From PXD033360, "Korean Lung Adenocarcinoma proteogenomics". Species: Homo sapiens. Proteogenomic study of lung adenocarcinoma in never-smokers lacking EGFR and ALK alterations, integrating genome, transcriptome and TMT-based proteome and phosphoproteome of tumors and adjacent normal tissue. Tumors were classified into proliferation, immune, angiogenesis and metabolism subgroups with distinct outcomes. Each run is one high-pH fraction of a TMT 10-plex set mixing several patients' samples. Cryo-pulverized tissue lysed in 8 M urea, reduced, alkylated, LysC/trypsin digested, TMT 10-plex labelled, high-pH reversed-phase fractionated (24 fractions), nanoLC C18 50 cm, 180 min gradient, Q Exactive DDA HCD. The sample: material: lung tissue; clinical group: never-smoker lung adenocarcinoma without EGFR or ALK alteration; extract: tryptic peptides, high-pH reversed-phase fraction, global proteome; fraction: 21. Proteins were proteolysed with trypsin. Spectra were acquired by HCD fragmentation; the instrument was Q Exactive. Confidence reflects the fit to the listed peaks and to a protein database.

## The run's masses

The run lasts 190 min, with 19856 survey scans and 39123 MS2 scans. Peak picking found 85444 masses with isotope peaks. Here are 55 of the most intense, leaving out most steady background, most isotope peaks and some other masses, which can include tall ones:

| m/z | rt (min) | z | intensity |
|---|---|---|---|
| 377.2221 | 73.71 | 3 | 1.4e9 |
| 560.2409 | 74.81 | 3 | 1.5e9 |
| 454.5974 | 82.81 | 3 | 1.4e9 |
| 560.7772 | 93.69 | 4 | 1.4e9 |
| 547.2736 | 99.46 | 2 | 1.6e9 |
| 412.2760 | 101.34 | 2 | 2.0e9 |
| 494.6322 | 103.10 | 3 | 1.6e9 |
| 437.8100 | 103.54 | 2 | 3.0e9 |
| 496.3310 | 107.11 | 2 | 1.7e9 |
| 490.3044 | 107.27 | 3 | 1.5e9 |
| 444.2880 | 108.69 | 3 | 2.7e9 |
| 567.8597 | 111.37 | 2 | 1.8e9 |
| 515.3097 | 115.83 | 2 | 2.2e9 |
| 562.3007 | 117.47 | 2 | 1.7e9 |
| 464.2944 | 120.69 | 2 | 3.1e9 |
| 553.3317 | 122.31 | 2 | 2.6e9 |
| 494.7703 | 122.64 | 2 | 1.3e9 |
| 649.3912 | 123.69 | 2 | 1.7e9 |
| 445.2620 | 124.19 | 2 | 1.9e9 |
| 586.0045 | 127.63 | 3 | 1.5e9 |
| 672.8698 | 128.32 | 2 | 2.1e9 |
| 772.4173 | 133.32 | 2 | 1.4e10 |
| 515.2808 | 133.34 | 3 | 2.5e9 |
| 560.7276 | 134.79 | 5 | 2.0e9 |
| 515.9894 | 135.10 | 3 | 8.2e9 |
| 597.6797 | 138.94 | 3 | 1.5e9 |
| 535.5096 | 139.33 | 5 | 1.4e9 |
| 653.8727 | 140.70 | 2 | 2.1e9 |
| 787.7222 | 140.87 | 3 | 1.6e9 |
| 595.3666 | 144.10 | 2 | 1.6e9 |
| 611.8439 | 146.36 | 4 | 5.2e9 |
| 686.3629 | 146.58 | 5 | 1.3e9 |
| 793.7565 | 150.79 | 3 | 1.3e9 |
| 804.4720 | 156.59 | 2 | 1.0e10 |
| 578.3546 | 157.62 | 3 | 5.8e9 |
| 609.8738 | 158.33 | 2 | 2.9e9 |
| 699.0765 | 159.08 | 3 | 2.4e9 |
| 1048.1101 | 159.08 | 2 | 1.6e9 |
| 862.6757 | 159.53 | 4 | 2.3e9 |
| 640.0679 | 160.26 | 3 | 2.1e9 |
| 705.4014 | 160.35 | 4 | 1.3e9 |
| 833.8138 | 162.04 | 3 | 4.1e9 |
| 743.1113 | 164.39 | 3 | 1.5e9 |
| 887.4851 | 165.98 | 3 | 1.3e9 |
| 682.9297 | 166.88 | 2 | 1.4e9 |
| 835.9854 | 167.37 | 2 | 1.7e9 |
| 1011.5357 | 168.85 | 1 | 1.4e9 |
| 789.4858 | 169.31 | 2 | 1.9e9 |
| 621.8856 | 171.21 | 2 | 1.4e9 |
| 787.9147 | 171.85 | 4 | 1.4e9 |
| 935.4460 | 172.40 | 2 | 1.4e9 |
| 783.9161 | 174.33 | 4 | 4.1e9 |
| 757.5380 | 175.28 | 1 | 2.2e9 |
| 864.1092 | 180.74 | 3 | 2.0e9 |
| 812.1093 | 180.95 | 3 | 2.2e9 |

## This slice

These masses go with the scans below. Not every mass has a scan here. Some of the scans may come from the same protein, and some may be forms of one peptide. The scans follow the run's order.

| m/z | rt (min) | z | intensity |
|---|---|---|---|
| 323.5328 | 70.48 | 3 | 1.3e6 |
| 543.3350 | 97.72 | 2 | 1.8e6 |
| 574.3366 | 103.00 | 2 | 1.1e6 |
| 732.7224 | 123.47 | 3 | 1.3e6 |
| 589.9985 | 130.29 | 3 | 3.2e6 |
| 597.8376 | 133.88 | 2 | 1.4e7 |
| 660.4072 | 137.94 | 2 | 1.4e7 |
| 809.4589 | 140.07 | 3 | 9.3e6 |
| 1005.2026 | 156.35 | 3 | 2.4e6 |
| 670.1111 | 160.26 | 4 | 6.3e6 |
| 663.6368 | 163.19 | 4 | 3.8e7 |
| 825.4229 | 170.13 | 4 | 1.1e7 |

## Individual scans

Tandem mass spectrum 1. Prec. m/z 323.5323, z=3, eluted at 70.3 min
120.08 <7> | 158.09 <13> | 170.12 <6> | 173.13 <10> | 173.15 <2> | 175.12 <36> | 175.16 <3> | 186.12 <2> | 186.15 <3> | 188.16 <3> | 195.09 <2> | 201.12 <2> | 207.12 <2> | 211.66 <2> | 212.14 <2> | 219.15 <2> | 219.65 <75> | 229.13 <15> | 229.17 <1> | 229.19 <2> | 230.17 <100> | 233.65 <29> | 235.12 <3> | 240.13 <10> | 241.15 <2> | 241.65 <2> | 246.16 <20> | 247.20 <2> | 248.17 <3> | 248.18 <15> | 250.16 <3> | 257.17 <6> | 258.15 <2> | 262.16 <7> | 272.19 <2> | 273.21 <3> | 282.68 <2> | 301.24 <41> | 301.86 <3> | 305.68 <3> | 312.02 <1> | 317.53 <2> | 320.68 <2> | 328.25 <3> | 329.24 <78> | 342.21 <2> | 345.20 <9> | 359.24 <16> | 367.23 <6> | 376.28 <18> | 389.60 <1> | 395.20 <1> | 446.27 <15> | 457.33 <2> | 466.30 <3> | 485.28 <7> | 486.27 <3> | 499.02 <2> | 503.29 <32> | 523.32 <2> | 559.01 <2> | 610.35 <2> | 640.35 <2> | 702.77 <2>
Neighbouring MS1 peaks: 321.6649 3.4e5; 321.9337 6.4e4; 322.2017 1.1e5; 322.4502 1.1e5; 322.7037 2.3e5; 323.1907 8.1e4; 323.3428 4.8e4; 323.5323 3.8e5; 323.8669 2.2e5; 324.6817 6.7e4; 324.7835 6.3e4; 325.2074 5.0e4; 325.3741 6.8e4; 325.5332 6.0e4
Marked peaks: [(230.17, "whole tag"), (329.24, "b_1"), (301.24, "a_1"), (175.12, "y_1"), (503.29, "y_5"), (233.65, "b_2^2"), (246.16, "y_2"), (359.24, "y_3"), (446.27, "y_4"), (229.13, "y_2-NH3"), (158.09, "y_1-NH3"), (173.13, "int. SL-CO"), (240.13, "int. GSL-H2O"), (262.16, "b_3^2"), (485.28, "y_5-H2O"), (305.68, "b_4^2"), (466.30, "b_2"), (486.27, "y_5-NH3"), (258.15, "int. GSL"), (610.35, "b_4"), (320.68, "y_6^2"), (342.21, "y_3-NH3"), (201.12, "int. SL"), (523.32, "b_3"), (317.53, "parent-H2O^3"), (640.35, "y_6"), (195.09, "int. HG"), (395.20, "int. HGSL")]
Sequence: (tmt)-VHGSLAR [99%]
From: Ubiquitin-like FUBI-ribosomal protein eS30 fusion protein (FAU, P62861)

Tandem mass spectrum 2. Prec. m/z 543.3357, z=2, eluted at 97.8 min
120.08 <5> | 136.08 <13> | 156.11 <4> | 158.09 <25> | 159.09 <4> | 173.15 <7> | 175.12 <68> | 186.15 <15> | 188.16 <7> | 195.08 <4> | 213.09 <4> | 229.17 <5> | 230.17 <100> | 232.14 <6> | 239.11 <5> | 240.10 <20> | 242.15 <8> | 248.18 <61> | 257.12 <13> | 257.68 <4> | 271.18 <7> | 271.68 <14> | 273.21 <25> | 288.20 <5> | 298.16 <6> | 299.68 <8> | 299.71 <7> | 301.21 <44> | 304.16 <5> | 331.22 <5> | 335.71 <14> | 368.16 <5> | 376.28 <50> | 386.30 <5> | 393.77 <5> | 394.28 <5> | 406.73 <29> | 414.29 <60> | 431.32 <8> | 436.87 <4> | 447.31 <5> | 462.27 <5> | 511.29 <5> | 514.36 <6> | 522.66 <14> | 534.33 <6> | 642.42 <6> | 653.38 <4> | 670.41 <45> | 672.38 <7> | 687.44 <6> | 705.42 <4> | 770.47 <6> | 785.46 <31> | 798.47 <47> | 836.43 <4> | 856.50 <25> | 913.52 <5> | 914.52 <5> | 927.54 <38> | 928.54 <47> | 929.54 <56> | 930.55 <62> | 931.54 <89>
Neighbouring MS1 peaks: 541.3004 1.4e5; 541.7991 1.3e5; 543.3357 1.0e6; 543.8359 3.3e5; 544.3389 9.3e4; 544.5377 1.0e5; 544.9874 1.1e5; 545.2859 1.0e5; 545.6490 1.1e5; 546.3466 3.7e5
Marked peaks: [(230.17, "whole tag"), (175.12, "y_1"), (414.29, "b_2"), (798.47, "b_5"), (670.41, "b_4"), (301.21, "b_1"), (785.46, "y_6"), (158.09, "y_1-NH3"), (273.21, "a_1"), (672.38, "y_5"), (271.18, "y_2-NH3"), (770.47, "a_5"), (642.42, "a_4"), (514.36, "a_3"), (534.33, "parent-H2O^2"), (386.30, "a_2"), (288.20, "y_2"), (653.38, "b_4-NH3")]
Sequence: (tmt)-ALQQQLR [50%] / (tmt)-ALQQQIR [10%]
From: tRNA-dihydrouridine(47) synthase [NAD(P)(+)]-like (DUS3L, Q96G46) (or a close relative), if the peptide is right

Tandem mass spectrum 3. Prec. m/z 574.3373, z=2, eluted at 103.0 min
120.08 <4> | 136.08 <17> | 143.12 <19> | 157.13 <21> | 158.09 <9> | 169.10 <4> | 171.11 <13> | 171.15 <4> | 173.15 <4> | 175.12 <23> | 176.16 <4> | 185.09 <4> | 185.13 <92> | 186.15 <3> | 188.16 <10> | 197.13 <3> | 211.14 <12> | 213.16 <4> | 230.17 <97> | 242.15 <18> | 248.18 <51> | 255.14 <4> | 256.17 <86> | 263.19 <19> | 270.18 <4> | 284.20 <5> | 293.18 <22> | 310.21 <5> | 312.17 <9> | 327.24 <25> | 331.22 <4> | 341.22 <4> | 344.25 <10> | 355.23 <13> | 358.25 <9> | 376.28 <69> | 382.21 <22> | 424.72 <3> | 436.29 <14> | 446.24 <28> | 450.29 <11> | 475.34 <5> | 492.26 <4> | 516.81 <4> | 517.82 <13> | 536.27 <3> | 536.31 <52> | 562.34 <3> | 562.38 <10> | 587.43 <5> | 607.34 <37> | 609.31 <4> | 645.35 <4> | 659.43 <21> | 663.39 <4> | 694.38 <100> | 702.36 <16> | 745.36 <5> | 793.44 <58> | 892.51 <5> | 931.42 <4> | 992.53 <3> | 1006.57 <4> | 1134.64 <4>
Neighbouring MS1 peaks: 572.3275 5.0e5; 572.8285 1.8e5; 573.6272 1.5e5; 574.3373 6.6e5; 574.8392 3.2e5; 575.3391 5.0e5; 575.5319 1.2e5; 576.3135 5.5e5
Marked peaks: [(694.38, "y_4"), (230.17, "whole tag"), (185.13, "b_2"), (256.17, "b_3"), (376.28, "y_1"), (793.44, "y_5"), (536.31, "y_2"), (607.34, "y_3"), (327.24, "a_4"), (157.13, "a_2"), (143.12, "int. AV-CO"), (242.15, "int. AAV"), (436.29, "b_5-H2O"), (171.11, "int. AV"), (355.23, "b_4"), (892.51, "y_6"), (341.22, "int. AAVV"), (270.18, "int. AVV")]
Sequence: LAAVVSAC(cam)K(tmt) [99%]
From: DNA-dependent protein kinase catalytic subunit (PRKDC, P78527)

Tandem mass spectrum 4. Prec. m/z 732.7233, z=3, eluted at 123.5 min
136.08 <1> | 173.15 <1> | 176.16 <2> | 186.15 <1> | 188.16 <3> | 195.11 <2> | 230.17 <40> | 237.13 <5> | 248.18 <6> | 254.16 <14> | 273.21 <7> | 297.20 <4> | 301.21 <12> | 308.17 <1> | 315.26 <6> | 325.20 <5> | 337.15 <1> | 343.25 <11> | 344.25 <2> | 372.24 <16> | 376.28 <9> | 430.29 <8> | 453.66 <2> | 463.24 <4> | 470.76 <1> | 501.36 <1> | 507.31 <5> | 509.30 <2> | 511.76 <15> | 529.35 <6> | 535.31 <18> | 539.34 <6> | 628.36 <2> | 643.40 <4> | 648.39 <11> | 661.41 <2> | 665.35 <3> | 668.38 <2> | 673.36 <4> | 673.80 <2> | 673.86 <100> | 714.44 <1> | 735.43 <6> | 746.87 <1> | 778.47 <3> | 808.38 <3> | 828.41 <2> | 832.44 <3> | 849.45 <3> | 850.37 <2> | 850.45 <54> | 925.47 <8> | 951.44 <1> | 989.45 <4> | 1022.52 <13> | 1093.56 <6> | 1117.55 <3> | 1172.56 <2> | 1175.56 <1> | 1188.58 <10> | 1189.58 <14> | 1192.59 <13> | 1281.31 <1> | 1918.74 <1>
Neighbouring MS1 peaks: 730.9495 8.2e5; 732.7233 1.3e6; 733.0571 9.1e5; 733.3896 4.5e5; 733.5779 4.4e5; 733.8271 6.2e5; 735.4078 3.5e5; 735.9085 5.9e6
Marked peaks: [(673.86, "y_9^2"), (850.45, "b_6"), (230.17, "whole tag"), (535.31, "b_3"), (372.24, "b_2"), (511.76, "y_6^2"), (254.16, "int. PR"), (1022.52, "y_6"), (301.21, "b_1"), (648.39, "b_4"), (376.28, "y_1"), (925.47, "y_5"), (273.21, "a_1"), (1093.56, "y_7"), (735.43, "b_5"), (539.34, "y_2"), (507.31, "a_3"), (325.20, "int. PRA"), (463.24, "y_5^2"), (832.44, "b_6-H2O"), (665.35, "y_9-NH3^2"), (344.25, "a_2"), (668.38, "y_3"), (195.11, "int. PP"), (828.41, "y_4"), (136.08, "immonium Y")]
Sequence: (tmt)-AAYLSDPRAPPC(cam)EYK(tmt) [99%]
From: DNA-dependent protein kinase catalytic subunit (PRKDC, P78527)

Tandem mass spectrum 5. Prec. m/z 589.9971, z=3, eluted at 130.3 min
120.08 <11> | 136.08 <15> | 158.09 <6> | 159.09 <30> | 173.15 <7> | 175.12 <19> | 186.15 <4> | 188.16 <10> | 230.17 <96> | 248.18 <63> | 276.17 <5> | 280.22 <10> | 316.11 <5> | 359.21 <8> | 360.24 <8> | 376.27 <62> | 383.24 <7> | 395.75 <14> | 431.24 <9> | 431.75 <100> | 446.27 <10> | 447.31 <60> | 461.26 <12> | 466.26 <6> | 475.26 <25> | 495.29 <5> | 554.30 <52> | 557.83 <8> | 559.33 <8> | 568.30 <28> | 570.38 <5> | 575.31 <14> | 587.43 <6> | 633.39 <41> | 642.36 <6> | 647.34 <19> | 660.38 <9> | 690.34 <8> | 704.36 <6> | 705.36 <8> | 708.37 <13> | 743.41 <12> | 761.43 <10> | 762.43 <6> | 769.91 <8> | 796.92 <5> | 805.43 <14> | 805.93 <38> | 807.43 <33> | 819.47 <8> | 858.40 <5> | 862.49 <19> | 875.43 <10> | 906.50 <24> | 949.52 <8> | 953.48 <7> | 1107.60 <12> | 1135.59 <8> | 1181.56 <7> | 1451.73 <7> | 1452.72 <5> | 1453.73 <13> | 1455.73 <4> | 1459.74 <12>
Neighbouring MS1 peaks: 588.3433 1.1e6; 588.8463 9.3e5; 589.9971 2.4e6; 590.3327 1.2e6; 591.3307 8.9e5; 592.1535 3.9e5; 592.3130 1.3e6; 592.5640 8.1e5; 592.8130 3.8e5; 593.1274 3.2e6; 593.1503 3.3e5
Marked peaks: [(431.75, "b_3^2"), (230.17, "whole tag"), (376.27, "y_1"), (447.31, "y_2"), (633.39, "y_3"), (159.09, "immonium W"), (568.30, "b_5^2"), (475.26, "b_4^2"), (906.50, "y_5"), (862.49, "b_3"), (1107.60, "a_5"), (1135.59, "b_5"), (949.52, "b_4"), (819.47, "y_4"), (1181.56, "y_7"), (587.43, "b_1"), (466.26, "b_4-H2O^2")]
Sequence: (tmt)-K(tmt)C(cam)DSWWAK(tmt) [99%]
From: DNA-dependent protein kinase catalytic subunit (PRKDC, P78527)

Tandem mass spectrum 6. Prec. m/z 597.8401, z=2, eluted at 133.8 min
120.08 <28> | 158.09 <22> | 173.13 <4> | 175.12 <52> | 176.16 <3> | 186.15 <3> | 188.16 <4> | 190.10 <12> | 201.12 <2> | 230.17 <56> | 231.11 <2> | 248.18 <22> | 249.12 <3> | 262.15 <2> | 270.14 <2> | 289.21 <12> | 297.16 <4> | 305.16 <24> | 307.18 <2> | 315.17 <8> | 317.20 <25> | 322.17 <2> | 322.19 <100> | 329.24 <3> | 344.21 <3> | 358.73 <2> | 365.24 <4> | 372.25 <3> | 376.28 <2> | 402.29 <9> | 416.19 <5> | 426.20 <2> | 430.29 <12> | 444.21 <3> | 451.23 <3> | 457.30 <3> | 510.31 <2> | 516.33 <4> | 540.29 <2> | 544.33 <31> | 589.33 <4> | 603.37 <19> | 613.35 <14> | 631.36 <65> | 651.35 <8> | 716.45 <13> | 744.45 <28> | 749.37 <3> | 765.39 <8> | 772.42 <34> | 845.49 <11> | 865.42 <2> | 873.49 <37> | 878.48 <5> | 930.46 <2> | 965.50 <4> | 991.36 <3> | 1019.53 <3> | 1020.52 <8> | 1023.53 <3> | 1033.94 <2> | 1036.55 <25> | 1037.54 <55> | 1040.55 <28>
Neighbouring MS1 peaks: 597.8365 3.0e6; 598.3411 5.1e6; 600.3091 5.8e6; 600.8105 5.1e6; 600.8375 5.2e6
Marked peaks: [(322.19, "y_2"), (631.36, "b_4"), (230.17, "whole tag"), (175.12, "y_1"), (873.49, "b_6"), (544.33, "b_3"), (120.08, "immonium F"), (744.45, "b_5"), (317.20, "b_1"), (305.16, "y_2-NH3"), (158.09, "y_1-NH3"), (603.37, "a_4"), (613.35, "b_4-H2O"), (716.45, "a_5"), (289.21, "a_1"), (430.29, "b_2"), (845.49, "a_6"), (402.29, "a_2"), (315.17, "int. LNS"), (765.39, "y_6"), (651.35, "y_5"), (878.48, "y_7"), (589.33, "parent-NH3^2"), (516.33, "a_3"), (173.13, "int. SI-CO"), (297.16, "int. LNS-H2O"), (444.21, "int. NSIE"), (451.23, "y_3"), (201.12, "int. SI")]
Sequence: (tmt)-SLNSIEFR [99%]
From: DNA-dependent protein kinase catalytic subunit (PRKDC, P78527)

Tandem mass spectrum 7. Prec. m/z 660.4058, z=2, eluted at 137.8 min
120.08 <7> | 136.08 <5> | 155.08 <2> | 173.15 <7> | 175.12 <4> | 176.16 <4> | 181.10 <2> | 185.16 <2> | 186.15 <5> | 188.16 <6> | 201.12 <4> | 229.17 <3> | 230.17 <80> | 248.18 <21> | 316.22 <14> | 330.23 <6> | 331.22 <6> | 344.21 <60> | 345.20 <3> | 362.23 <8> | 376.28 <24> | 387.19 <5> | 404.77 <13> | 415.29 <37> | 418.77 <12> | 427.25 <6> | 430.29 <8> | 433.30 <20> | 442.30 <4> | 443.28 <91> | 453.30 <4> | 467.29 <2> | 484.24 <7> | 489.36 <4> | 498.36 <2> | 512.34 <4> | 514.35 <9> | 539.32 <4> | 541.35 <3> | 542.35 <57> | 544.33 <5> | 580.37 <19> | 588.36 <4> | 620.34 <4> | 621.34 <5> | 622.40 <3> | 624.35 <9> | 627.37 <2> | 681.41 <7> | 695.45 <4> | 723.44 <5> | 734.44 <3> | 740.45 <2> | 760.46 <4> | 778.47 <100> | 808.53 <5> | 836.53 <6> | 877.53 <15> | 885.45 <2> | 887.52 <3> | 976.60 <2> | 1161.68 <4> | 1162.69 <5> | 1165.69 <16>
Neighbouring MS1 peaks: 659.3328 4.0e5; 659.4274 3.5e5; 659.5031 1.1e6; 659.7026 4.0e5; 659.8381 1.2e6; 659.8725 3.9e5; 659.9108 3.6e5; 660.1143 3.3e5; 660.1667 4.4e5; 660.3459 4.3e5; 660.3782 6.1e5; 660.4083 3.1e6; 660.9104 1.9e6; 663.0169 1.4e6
Marked peaks: [(778.47, "y_5"), (443.28, "b_2"), (230.17, "whole tag"), (344.21, "b_1"), (542.35, "b_3"), (415.29, "a_2"), (376.28, "y_1"), (433.30, "y_2"), (580.37, "y_3"), (877.53, "y_6"), (316.22, "a_1"), (514.35, "a_3"), (120.08, "immonium F"), (681.41, "y_4"), (760.46, "y_5-H2O"), (887.52, "b_6"), (976.60, "y_7"), (740.45, "b_5")]
Sequence: (tmt)-NVVPTFGK(tmt) [99%]
From: Ubiquitin-like FUBI-ribosomal protein eS30 fusion protein (FAU, P62861)

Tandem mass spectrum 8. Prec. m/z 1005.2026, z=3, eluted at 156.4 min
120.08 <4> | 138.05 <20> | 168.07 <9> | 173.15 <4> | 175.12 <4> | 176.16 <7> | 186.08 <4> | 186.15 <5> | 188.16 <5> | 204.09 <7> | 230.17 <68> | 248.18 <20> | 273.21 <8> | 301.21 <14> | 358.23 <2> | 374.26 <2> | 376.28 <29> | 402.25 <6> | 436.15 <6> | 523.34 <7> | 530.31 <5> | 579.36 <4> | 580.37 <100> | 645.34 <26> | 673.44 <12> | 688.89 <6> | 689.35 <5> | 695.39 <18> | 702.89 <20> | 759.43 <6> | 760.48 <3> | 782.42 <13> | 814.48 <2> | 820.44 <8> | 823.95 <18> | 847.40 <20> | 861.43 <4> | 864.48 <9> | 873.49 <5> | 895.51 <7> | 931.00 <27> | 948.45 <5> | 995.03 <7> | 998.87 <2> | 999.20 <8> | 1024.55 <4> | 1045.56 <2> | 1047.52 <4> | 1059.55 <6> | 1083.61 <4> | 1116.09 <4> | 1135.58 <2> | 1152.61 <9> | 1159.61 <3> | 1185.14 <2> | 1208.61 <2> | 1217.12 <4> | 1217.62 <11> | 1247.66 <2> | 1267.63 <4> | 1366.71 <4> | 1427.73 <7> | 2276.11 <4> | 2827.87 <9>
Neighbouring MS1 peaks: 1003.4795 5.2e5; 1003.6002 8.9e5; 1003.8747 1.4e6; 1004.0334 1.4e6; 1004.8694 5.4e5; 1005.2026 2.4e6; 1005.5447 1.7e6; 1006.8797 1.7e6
Marked peaks: [(580.37, "y_3"), (230.17, "whole tag"), (376.28, "y_1"), (931.00, "b_13^2"), (645.34, "b_4"), (847.40, "b_6"), (702.89, "b_9^2"), (695.39, "y_4"), (823.95, "b_11^2"), (301.21, "b_1"), (782.42, "y_5"), (1217.62, "b_18^2 iso1"), (1152.61, "y_8"), (864.48, "b_12-H2O^2"), (273.21, "a_1"), (999.20, "parent-NH3^3"), (895.51, "y_6"), (995.03, "b_14^2"), (523.34, "y_2"), (1059.55, "b_15^2"), (759.43, "b_10^2"), (402.25, "b_2"), (948.45, "b_7"), (530.31, "b_3"), (873.49, "b_12^2"), (1047.52, "b_8"), (1366.71, "y_10"), (1217.12, "b_18^2"), (1116.09, "b_16^2"), (1267.63, "y_9"), (120.08, "immonium F"), (1083.61, "y_15^2"), (1024.55, "y_7"), (1159.61, "b_17^2"), (998.87, "parent-H2O^3"), (374.26, "a_2"), (1135.58, "y_8-NH3"), (1208.61, "b_18-NH3^2")]
Sequence: (tmt)-ATQDSDTVK(tmt)LEVDQELSN(deam)GFK(tmt) at M+1 [90%]
From: Torsin-1A-interacting protein 1 (TOR1AIP1, Q5JTV8)

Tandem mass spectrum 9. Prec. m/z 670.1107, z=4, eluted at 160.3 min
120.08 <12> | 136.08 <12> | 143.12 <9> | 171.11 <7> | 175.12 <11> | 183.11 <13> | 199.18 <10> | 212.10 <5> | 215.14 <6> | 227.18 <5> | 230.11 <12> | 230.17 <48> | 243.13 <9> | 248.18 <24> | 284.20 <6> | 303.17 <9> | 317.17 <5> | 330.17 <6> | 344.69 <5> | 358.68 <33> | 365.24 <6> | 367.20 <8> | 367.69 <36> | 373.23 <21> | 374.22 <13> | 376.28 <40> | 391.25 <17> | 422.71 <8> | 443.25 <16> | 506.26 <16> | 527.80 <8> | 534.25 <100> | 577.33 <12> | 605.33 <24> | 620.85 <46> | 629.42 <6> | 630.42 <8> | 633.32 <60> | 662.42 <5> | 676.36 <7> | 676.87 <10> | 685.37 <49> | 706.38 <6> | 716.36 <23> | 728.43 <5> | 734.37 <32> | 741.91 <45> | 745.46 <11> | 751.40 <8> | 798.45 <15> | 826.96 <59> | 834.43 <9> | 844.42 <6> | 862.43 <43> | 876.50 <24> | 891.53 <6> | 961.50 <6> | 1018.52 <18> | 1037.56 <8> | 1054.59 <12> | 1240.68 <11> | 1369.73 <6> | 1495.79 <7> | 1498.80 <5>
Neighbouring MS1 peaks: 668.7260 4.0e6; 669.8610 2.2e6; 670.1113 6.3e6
Marked peaks: [(534.25, "b_3"), (633.32, "b_4"), (230.17, "whole tag"), (862.43, "b_6"), (376.28, "y_1"), (734.37, "b_5"), (605.33, "a_4"), (716.36, "b_5-H2O"), (1018.52, "b_8"), (506.26, "a_3"), (374.22, "b_2"), (120.08, "immonium F"), (1054.59, "y_6-CH4SO"), (136.08, "immonium Y"), (1240.68, "y_8-CH4SO"), (834.43, "a_6"), (284.20, "int. GLL"), (891.53, "y_5-CH4SO"), (844.42, "b_6-H2O"), (961.50, "b_7"), (706.38, "a_5"), (330.17, "int. LES"), (1369.73, "y_9-CH4SO"), (662.42, "y_3-NH3")]
Sequence: (tmt)-GSC(cam)VTQVGLLESVYEM(ox)FRK(tmt) [80%] / (tmt)-GSC(cam)VTQVGLLESYVEM(ox)FRK(tmt) [5%]
From: DNA-dependent protein kinase catalytic subunit (PRKDC, P78527), if the peptide is right

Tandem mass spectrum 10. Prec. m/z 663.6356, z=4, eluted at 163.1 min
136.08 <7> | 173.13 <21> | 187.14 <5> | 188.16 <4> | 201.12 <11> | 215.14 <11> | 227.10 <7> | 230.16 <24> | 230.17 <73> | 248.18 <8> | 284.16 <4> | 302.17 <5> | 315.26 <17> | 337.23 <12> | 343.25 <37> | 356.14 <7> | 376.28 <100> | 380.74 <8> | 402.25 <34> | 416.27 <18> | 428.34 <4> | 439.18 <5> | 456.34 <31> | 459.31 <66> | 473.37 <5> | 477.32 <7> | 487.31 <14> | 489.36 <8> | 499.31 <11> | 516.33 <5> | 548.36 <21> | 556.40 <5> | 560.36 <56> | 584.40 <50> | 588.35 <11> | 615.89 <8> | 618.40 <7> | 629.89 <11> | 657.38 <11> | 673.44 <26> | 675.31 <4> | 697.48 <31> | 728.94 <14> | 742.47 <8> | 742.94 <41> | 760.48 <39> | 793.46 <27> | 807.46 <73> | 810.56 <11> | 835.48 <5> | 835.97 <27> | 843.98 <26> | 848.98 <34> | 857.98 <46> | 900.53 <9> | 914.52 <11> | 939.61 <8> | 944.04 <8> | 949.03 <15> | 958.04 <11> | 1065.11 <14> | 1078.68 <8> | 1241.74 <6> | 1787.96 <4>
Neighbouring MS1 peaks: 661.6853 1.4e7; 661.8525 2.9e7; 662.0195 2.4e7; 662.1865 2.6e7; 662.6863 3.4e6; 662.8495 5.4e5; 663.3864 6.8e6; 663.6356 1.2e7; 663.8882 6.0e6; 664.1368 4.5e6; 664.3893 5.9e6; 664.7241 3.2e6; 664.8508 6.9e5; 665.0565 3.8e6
Marked peaks: [(376.28, "y_1"), (230.17, "whole tag"), (807.46, "b_11^2"), (459.31, "y_2-H2O"), (560.36, "y_3-CH4SO"), (584.40, "b_3"), (857.98, "b_12^2"), (742.94, "b_10^2"), (760.48, "y_5-CH4SO"), (343.25, "b_1"), (848.98, "b_12-H2O^2"), (697.48, "b_4"), (456.34, "b_2"), (673.44, "y_4-CH4SO"), (230.16, "y_2-H2O^2"), (548.36, "b_7^2"), (173.13, "int. LS-CO"), (315.26, "a_1"), (949.03, "b_14-H2O^2"), (958.04, "b_14^2"), (629.89, "b_8^2"), (914.52, "b_13^2"), (810.56, "b_5"), (215.14, "int. TL"), (201.12, "int. LS"), (939.61, "b_6"), (1078.68, "b_7-NH3"), (477.32, "y_2"), (227.10, "int. PE"), (136.08, "immonium Y"), (356.14, "int. PEE"), (1241.74, "b_8-NH3"), (187.14, "int. TL-CO"), (302.17, "int. TLS"), (556.40, "a_3"), (284.16, "int. TLS-H2O"), (428.34, "a_2")]
Sequence: (tmt)-LLQIIERYPEETLSLM(ox)TK(tmt) [99%]
From: DNA-dependent protein kinase catalytic subunit (PRKDC, P78527)

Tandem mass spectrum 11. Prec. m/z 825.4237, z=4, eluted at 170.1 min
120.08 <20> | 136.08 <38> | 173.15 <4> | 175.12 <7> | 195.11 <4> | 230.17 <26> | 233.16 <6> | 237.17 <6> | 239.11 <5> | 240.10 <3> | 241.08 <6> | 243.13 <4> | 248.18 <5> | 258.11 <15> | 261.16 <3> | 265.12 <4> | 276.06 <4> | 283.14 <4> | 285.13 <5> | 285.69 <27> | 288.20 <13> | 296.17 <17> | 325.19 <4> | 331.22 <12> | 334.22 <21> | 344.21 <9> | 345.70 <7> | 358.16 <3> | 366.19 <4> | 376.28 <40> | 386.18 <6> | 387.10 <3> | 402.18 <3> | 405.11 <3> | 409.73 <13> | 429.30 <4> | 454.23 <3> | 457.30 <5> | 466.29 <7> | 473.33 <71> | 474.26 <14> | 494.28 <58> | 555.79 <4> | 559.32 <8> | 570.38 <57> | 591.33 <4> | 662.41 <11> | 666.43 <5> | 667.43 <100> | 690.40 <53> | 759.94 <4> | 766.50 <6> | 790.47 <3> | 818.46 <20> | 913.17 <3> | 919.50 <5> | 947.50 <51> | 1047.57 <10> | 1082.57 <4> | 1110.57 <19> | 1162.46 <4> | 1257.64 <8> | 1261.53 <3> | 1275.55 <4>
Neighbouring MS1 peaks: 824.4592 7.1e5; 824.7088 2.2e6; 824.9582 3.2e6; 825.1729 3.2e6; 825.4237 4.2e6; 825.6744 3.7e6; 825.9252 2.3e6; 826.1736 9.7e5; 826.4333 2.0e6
Marked peaks: none
Sequence: none found

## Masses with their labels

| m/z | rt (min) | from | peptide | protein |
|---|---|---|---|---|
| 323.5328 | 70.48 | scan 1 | (tmt)-VHGSLAR | FAU |
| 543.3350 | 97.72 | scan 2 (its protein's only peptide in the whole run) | (tmt)-ALQQQLR (uncertain) | DUS3L (or a close relative), if the peptide is right (rests on one peptide) |
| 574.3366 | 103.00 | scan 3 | LAAVVSAC(cam)K(tmt) | PRKDC |
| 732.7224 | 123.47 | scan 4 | (tmt)-AAYLSDPRAPPC(cam)EYK(tmt) | PRKDC |
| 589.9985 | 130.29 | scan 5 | (tmt)-K(tmt)C(cam)DSWWAK(tmt) | PRKDC |
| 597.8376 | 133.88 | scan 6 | (tmt)-SLNSIEFR | PRKDC |
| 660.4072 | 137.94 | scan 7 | (tmt)-NVVPTFGK(tmt) | FAU |
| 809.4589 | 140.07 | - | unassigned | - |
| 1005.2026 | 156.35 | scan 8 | (tmt)-ATQDSDTVK(tmt)LEVDQELSN(deam)GFK(tmt) at M+1 | TOR1AIP1 |
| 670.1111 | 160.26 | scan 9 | (tmt)-GSC(cam)VTQVGLLESVYEM(ox)FRK(tmt) (uncertain) | PRKDC, if the peptide is right |
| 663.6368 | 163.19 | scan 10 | (tmt)-LLQIIERYPEETLSLM(ox)TK(tmt) | PRKDC |
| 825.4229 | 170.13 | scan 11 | unassigned | - |

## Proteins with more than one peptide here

- Scans 1 and 7: 2 peptides of Ubiquitin-like FUBI-ribosomal protein eS30 fusion protein (FAU, P62861). These scans cover residues 76-82 and 118-125 of its 133 residues.
- Scans 3, 4, 5, 6 and 10: 5 peptides of DNA-dependent protein kinase catalytic subunit (PRKDC, P78527). These scans cover residues 72-79, 1448-1456, 1628-1635, 3468-3485 and 3826-3840 of its 4128 residues. Scan 9 may belong here too.